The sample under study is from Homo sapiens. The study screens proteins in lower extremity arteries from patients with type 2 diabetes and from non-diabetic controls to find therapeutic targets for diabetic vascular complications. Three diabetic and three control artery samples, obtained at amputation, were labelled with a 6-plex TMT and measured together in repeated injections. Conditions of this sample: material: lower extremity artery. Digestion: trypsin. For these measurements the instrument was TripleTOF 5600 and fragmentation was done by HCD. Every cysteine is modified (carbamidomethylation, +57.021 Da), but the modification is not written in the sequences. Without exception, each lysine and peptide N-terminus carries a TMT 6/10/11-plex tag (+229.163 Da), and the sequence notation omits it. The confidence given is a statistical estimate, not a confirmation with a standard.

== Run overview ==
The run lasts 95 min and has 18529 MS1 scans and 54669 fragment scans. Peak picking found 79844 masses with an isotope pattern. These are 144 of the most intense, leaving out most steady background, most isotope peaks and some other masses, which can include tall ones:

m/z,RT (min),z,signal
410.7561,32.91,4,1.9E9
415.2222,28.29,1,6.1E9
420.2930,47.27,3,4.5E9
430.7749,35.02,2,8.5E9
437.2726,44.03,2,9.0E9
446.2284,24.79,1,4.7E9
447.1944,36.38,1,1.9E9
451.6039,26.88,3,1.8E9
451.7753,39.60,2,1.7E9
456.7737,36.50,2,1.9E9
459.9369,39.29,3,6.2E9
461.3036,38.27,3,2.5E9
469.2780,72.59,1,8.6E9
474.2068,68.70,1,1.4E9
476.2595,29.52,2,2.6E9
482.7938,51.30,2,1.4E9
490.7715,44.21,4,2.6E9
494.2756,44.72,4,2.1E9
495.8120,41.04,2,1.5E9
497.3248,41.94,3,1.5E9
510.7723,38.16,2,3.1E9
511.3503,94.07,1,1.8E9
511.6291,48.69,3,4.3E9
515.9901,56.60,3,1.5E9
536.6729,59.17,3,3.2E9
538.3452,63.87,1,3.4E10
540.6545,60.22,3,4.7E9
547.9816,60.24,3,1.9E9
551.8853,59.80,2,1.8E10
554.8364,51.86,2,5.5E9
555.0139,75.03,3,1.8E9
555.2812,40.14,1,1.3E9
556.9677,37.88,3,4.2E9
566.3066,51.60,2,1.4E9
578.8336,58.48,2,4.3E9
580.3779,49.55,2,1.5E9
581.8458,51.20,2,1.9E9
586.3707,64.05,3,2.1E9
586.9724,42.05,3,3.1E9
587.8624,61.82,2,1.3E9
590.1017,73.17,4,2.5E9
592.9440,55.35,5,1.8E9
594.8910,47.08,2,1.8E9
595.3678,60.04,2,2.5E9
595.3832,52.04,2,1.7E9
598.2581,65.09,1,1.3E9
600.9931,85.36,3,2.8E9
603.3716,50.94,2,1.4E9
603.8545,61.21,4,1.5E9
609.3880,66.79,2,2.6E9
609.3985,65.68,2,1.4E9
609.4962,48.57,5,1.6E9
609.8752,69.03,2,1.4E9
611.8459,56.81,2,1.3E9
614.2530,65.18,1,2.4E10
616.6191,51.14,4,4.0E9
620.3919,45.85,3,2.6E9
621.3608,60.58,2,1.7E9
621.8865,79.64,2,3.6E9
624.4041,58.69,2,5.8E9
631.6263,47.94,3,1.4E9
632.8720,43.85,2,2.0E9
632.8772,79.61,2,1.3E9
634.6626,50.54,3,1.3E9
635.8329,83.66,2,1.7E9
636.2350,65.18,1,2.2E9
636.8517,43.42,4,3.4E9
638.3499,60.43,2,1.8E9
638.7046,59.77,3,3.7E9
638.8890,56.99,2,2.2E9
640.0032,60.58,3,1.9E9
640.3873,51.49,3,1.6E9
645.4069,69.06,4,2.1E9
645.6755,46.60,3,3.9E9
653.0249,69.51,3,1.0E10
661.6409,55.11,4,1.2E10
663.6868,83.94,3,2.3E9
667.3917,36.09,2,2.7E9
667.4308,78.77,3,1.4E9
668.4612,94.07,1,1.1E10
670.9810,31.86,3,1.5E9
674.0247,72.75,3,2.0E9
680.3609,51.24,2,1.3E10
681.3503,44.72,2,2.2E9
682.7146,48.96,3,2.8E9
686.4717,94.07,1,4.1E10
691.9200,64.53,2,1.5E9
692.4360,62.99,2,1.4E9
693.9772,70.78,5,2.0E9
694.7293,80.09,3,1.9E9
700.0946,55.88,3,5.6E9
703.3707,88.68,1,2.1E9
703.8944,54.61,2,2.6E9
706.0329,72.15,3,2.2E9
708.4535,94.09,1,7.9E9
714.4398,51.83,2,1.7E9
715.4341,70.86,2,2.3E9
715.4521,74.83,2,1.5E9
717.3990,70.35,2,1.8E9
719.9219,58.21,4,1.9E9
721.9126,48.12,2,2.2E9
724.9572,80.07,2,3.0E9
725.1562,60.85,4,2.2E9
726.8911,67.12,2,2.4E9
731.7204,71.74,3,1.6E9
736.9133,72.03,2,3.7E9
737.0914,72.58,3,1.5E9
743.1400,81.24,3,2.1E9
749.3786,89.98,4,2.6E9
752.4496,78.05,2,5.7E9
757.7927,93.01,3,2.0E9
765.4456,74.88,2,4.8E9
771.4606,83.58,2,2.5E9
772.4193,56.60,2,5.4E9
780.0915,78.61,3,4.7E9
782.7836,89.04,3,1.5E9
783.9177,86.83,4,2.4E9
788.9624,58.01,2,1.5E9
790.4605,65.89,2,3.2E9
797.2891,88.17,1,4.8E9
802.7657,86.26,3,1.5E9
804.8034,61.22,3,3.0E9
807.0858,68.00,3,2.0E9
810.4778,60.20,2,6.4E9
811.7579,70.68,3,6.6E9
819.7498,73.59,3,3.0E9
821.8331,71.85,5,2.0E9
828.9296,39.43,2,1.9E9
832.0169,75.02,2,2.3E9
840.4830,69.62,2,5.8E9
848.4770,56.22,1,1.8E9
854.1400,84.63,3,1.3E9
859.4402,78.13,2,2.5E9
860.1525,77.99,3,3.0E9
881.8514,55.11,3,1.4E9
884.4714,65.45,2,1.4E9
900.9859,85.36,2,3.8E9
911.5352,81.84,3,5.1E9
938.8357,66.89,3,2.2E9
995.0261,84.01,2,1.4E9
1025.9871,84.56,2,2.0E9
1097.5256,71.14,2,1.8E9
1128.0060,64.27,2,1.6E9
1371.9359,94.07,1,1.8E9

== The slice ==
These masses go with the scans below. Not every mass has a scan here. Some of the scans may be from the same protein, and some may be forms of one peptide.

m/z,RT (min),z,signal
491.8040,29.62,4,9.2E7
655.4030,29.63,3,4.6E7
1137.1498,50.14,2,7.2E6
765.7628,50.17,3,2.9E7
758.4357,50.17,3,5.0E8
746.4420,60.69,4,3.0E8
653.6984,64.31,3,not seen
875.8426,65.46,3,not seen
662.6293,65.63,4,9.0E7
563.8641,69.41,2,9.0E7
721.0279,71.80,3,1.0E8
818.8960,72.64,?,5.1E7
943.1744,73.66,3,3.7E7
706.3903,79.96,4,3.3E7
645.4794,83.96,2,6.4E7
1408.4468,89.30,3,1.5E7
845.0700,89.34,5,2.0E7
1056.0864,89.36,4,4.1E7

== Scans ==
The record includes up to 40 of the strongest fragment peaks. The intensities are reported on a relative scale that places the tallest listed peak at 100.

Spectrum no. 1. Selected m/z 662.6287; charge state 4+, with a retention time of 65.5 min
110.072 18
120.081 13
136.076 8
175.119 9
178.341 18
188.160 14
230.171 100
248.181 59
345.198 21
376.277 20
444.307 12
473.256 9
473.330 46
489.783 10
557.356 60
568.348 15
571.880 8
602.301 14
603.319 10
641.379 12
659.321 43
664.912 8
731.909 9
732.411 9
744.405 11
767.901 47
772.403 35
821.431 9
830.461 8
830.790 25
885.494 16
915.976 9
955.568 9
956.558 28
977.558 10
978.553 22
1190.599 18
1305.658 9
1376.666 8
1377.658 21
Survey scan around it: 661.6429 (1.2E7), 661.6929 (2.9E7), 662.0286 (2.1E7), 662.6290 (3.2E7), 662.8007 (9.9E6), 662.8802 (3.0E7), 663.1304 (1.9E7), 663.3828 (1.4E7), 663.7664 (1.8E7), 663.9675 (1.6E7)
Assignments:
mz,ion
376.277,y1 +K
473.330,y2 +P
444.307,y4^2 +GK
557.356,y6^2 +PE
345.198,b1 +D
473.256,b3 +AG
602.301,b4 +E
659.321,b5 +G
772.403,b6 +L
885.494,b7 +L
641.379,PEGK internal
230.171,intact tag
Sequences that fit:
1) DAGEGLLAVQITDPEGKPK and a sodium ion in place of a proton (+21.982 Da), position not fixed by the fragments: 0.90
Protein: Filamin-A (FLNA, P21333)

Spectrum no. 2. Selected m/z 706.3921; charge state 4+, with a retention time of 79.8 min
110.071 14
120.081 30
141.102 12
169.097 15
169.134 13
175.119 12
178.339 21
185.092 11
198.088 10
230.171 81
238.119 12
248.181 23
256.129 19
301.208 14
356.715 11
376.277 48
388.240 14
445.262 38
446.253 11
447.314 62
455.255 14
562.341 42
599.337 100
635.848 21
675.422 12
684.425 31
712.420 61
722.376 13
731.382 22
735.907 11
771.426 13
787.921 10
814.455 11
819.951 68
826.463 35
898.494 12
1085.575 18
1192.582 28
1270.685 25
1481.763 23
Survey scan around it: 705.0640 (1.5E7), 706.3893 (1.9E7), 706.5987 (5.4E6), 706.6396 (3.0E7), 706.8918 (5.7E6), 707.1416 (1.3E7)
Assignments:
mz,ion
376.277,y1 +K
447.314,y2 +A
562.341,y3 +D
675.422,y4 +I
1270.685,y9
635.848,y9^2
735.907,y11^2 +SL
771.426,y12^2 +A
819.951,y13^2 +P
301.208,b1 +A
388.240,b2 +S
445.262,b3 +G
599.337,b5 +PG
712.420,b6 +L
826.463,b7 +N
1085.575,b10 +TTG
684.425,a6
141.102,PA-CO internal
169.097,PA internal
238.119,PAS-H2O internal
256.129,PAS internal
120.081,Imm-F
230.171,intact tag
Sequences that fit:
1) ASGPGLNTTGVPASLPVEFTIDAK and a sodium ion in place of a proton (+21.982 Da), position not fixed by the fragments: 0.90
Protein: Filamin-A (FLNA, P21333)

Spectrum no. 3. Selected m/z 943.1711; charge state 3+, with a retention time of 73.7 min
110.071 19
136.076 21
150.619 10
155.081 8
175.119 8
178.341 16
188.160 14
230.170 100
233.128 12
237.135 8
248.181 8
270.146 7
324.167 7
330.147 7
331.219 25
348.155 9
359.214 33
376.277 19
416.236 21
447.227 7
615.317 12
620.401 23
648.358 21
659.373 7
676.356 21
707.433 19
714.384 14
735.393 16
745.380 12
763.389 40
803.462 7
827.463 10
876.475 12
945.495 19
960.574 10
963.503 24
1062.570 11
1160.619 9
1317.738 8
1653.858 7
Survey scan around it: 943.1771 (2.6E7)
Assignments:
mz,ion
376.277,y1 +K
620.401,y3 +PF
707.433,y4 +S
960.574,y6 +PR
1317.738,y9 +EEV
659.373,y9^2
359.214,b1 +E
416.236,b2 +G
676.356,b4 +PY
763.389,b5 +S
876.475,b6 +I
963.503,b7 +S
1062.570,b8 +V
745.380,b5-H2O
945.495,b7-H2O
331.219,a1
648.358,a4
735.393,a5
155.081,GP internal
330.147,PYS-H2O internal
348.155,PYS internal
136.076,Imm-Y
230.170,intact tag
Sequences that fit:
1) EGPYSISVLYGDEEVPRSPFK: 0.99
Protein: Filamin-A (FLNA, P21333)

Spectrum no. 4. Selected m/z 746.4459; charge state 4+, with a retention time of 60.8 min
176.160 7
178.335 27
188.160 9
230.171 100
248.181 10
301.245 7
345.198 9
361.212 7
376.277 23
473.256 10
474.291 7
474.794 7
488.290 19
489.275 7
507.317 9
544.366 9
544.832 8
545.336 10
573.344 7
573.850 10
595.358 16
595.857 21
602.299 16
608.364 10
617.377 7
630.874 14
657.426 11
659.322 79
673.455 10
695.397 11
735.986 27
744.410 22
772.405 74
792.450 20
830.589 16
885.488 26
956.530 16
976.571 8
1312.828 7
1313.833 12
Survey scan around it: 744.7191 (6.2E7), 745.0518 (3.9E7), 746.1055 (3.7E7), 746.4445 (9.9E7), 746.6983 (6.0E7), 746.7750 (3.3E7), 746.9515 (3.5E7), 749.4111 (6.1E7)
Compared with scan 1, this peptide measures about 335.27 Da heavier. Recurring here: scan 1's b1, b3, b4, b5, b6, b7 and y1.
Assignments:
mz,ion
376.277,y1 +K
830.589,y3 +PK
735.986,y7^2
345.198,b1 +D
473.256,b3 +AG
602.299,b4 +E
659.322,b5 +G
772.405,b6 +L
885.488,b7 +L
956.530,b8 +A
744.410,a6
230.171,intact tag
Sequences that fit:
1) DAGEGLLAVQITDPEGKPKK: 0.99
Protein: Filamin-A (FLNA, P21333)
Probable co-eluting peptide: MQKEITALAPSTMK (3+), giving y2 507.317, y3 608.364, y4 695.397, y5 792.450, y7 976.571

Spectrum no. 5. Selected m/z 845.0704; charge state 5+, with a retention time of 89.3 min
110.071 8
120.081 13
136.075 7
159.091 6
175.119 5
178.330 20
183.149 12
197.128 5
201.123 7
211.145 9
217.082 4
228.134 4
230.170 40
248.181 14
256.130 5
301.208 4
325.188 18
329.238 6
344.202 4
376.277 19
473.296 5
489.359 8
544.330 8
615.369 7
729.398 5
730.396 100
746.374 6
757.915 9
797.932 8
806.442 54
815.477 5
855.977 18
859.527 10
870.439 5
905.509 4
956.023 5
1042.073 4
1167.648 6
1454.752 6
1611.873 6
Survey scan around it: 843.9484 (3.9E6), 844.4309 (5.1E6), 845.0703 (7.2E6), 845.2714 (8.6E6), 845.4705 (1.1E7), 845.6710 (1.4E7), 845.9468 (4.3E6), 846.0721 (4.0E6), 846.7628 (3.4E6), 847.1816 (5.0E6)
Assignments:
mz,ion
376.277,y1 +K
489.359,y2 +L
859.527,y5 +PCL
757.915,y11^2
1611.873,y12 +P
806.442,y12^2
855.977,y13^2 +V
905.509,y14^2 +V
956.023,y15^2 +T
1042.073,y17^2 +TA
329.238,b1 +V
473.296,b3 +GS
544.330,b4 +A
615.369,b5 +A
730.396,b6 +D
1167.648,b10
797.932,y12-NH3^2
183.149,IP-CO internal
197.128,VP internal
201.123,IS internal
211.145,IP internal
217.082,SE internal
228.134,IN internal
325.188,PIN internal
230.170,intact tag
Sequences that fit:
1) VGSAADIPINISETDLSLLTATVVPPSGREEPCLLK: 0.90
Protein: Filamin-A (FLNA, P21333)

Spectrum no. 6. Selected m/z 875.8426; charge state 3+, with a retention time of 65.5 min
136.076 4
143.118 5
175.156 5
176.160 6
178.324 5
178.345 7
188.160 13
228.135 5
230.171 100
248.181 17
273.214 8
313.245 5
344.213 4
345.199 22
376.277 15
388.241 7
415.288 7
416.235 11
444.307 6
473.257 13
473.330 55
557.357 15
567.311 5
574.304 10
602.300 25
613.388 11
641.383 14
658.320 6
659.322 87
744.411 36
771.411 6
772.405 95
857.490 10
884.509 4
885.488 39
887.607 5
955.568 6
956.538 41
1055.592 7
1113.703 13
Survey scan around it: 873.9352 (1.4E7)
Relative to scan 1, the neutral mass is about 21.98 Da lighter. Recurring here: scan 1's b4, b5, b6, b7, y1, y2, y4^2 and y6^2.
Assignments:
mz,ion
376.277,y1 +K
473.330,y2 +P
887.607,y4 +GK
444.307,y4^2
1113.703,y6 +PE
557.357,y6^2
345.199,b1 +D
416.235,b2 +A
473.257,b3 +G
602.300,b4 +E
659.322,b5 +G
772.405,b6 +L
885.488,b7 +L
956.538,b8 +A
1055.592,b9 +V
388.241,a2
574.304,a4
744.411,a6
857.490,a7
228.135,VQ internal
415.288,GK internal
641.383,PEGK internal
230.171,intact tag
Sequences that fit:
1) DAGEGLLAVQITDPEGKPK: 0.99
Protein: Filamin-A (FLNA, P21333)

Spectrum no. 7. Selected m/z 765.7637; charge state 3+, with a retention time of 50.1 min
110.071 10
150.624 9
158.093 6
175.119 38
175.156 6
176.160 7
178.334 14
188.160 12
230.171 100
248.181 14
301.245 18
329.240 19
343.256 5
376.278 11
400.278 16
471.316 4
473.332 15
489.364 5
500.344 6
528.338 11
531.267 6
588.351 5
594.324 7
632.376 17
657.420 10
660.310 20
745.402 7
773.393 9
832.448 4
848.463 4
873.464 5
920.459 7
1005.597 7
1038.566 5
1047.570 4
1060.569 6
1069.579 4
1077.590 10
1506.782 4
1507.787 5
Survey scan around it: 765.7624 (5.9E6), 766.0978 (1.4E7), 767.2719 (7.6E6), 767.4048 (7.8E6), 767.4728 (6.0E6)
Assignments:
mz,ion
175.119,y1 +R
632.376,y6
329.240,b1 +V
400.278,b2 +A
528.338,b3 +Q
158.093,y1-NH3
1038.566,b8-NH3
301.245,a1
500.344,a3
230.171,intact tag
Sequences that fit:
1) VAQPTITDNKDGTVTVR with a sodium ion in place of a proton (+21.982 Da); the site is not settled: 0.40
2) anything else: 0.60
Protein: Filamin-A (FLNA, P21333), if the peptide is right

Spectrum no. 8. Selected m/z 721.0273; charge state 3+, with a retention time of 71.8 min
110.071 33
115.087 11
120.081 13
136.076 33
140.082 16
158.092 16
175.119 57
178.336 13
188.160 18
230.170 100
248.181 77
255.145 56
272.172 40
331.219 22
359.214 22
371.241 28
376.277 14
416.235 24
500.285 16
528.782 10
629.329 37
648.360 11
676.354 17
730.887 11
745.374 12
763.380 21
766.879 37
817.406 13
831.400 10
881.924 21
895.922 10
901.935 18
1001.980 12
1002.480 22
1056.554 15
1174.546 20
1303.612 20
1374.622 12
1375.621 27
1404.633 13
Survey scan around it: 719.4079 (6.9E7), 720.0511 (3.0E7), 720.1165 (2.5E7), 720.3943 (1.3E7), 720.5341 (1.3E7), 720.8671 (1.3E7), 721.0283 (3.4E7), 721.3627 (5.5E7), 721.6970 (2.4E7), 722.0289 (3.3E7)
Relative to scan 3, this peptide measures about 666.43 Da lighter. Shared peaks include that scan's b1, b2, b4 and b5.
Assignments:
mz,ion
175.119,y1 +R
272.172,y2 +P
371.241,y3 +V
500.285,y4 +E
629.329,y5 +E
901.935,y16^2
359.214,b1 +E
416.235,b2 +G
676.354,b4 +PY
763.380,b5 +S
158.092,y1-NH3
255.145,y2-NH3
745.374,b5-H2O
331.219,a1
648.360,a4
136.076,Imm-Y
230.170,intact tag
Sequences that fit:
1) EGPYSISVLYGDEEVPR plus a sodium ion in place of a proton (+21.982 Da), site not determined: 0.90
Protein: Filamin-A (FLNA, P21333)

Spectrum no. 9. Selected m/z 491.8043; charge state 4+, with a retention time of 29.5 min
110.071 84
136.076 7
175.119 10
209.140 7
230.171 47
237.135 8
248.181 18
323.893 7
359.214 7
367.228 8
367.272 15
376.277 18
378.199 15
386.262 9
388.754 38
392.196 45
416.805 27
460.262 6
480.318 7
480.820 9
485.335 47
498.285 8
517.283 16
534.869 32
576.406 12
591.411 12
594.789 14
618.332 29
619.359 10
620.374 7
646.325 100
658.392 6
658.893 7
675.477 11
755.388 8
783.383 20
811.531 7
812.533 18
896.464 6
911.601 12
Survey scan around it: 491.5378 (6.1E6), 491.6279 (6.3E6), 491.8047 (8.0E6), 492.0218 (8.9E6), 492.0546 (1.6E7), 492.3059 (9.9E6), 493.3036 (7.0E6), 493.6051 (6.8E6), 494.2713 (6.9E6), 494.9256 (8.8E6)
Assignments:
mz,ion
376.277,y1 +K
367.272,y2^2 +K
416.805,y3^2 +V
485.335,y4^2 +H
323.893,y4^3
534.869,y5^2 +V
591.411,y6^2 +L
359.214,b1 +E
460.262,b2 +T
517.283,b3 +G
646.325,b4 +E
783.383,b5 +H
392.196,b5^2
896.464,b6 +L
618.332,a4
755.388,a5
209.140,VH-CO internal
237.135,VH internal
110.071,Imm-H
230.171,intact tag
Sequences that fit:
1) ETGEHLVHVKK: 0.99
Protein: Filamin-A (FLNA, P21333)

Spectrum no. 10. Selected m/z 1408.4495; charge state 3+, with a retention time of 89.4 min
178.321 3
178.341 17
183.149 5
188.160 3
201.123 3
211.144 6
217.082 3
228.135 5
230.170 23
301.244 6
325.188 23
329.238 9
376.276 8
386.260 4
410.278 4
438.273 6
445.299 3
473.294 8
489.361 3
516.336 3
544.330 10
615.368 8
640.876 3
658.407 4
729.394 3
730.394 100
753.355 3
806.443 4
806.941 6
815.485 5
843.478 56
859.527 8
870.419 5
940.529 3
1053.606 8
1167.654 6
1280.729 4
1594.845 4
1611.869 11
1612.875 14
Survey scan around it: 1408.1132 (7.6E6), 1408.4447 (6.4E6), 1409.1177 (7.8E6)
Assignments:
mz,ion
376.276,y1 +K
489.361,y2 +L
859.527,y5 +PCL
1611.869,y12
806.443,y12^2
329.238,b1 +V
386.260,b2 +G
473.294,b3 +S
544.330,b4 +A
615.368,b5 +A
730.394,b6 +D
843.478,b7 +I
940.529,b8 +P
1053.606,b9 +I
1167.654,b10 +N
1280.729,b11 +I
1594.845,y12-NH3
301.244,a1
445.299,a3
516.336,a4
815.485,a7
183.149,IP-CO internal
201.123,IS internal
211.144,IP internal
217.082,SE internal
228.135,IN internal
325.188,PIN internal
438.273,IPIN internal
230.170,intact tag
806.941,y12^2 M+1
1612.875,y12 M+1
Sequences that fit:
1) VGSAADIPINISETDLSLLTATVVPPSGREEPCLLK selected as M+2: 0.90
Protein: Filamin-A (FLNA, P21333)

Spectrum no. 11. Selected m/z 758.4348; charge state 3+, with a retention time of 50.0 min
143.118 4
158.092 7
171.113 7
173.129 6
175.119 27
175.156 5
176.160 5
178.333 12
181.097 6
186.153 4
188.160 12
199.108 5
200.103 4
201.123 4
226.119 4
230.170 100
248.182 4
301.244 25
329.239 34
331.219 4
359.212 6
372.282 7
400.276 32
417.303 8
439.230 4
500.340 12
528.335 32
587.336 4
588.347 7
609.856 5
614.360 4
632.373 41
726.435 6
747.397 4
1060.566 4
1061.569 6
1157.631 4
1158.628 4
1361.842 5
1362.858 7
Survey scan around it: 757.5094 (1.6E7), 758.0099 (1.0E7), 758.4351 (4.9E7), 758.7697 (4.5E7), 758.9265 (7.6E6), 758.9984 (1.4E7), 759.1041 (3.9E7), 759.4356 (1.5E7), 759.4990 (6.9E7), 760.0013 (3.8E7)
Assignments:
mz,ion
175.119,y1 +R
632.373,y6
747.397,y7 +D
609.856,y9^2 +NK
329.239,b1 +V
400.276,b2 +A
528.335,b3 +Q
726.435,b5 +PT
158.092,y1-NH3
614.360,y6-H2O
301.244,a1
372.282,a2
500.340,a3
171.113,PT-CO internal
173.129,TV-CO internal
181.097,PT-H2O internal
199.108,PT internal
200.103,AQ internal
201.123,TV internal
226.119,QP internal
587.336,DNK internal
230.170,intact tag
Sequences that fit:
1) VAQPTITDNKDGTVTVR: 0.99
Protein: Filamin-A (FLNA, P21333)

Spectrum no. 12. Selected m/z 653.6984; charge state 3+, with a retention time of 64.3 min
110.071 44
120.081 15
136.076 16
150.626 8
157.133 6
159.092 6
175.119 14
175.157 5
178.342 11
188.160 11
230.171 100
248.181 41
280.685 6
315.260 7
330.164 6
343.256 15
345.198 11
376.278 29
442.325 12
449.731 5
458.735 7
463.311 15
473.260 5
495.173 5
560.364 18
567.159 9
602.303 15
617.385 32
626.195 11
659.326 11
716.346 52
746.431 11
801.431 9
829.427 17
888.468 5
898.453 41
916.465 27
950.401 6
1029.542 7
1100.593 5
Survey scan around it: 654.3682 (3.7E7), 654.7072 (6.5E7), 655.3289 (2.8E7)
Assignments:
mz,ion
376.278,y1 +K
463.311,y2 +S
560.364,y3 +P
280.685,y3^2
617.385,y4 +G
746.431,y5 +E
345.198,b1 +D
473.260,b3 +AG
602.303,b4 +E
659.326,b5 +G
716.346,b6 +G
829.427,b7 +L
916.465,b8 +S
1029.542,b9 +L
1100.593,b10 +A
898.453,b8-H2O
801.431,a7
888.468,a8
230.171,intact tag
Sequences that fit:
1) DAGEGGLSLAIEGPSK: 0.99
Protein: Filamin-A (FLNA, P21333)

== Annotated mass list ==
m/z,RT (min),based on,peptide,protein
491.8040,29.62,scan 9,ETGEHLVHVKK,FLNA
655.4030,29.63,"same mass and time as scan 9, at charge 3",ETGEHLVHVKK,FLNA
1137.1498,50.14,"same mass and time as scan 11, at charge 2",VAQPTITDNKDGTVTVR,FLNA
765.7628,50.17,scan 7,VAQPTITDNKDGTVTVR with a sodium ion in place of a proton (+21.982 Da) (unlocalised) (only a guess),"FLNA, if the peptide is right"
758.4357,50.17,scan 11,VAQPTITDNKDGTVTVR,FLNA
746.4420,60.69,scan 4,DAGEGLLAVQITDPEGKPKK,FLNA
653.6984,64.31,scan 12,DAGEGGLSLAIEGPSK,FLNA
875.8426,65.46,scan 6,DAGEGLLAVQITDPEGKPK,FLNA
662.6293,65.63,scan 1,DAGEGLLAVQITDPEGKPK with a sodium ion in place of a proton (+21.982 Da); the site is not settled,FLNA
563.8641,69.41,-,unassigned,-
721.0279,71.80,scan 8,"EGPYSISVLYGDEEVPR plus a sodium ion in place of a proton (+21.982 Da), site not determined",FLNA
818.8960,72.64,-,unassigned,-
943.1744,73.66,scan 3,EGPYSISVLYGDEEVPRSPFK,FLNA
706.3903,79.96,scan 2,"ASGPGLNTTGVPASLPVEFTIDAK plus a sodium ion in place of a proton (+21.982 Da), site not determined",FLNA
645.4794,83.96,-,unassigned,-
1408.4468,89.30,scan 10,VGSAADIPINISETDLSLLTATVVPPSGREEPCLLK selected as M+2,FLNA
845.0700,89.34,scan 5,VGSAADIPINISETDLSLLTATVVPPSGREEPCLLK,FLNA
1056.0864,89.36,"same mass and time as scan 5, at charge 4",VGSAADIPINISETDLSLLTATVVPPSGREEPCLLK,FLNA

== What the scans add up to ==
- Scans 1, 2, 3, 4, 5, 6, 8, 9, 10, 11 and 12: 9 peptides of Filamin-A (FLNA, P21333). These scans cover residues 1516-1536, 1550-1593, 1815-1831, 1892-1907, 1965-2000 and 2015-2025 of its 2647 residues. Scan 7 may belong here too.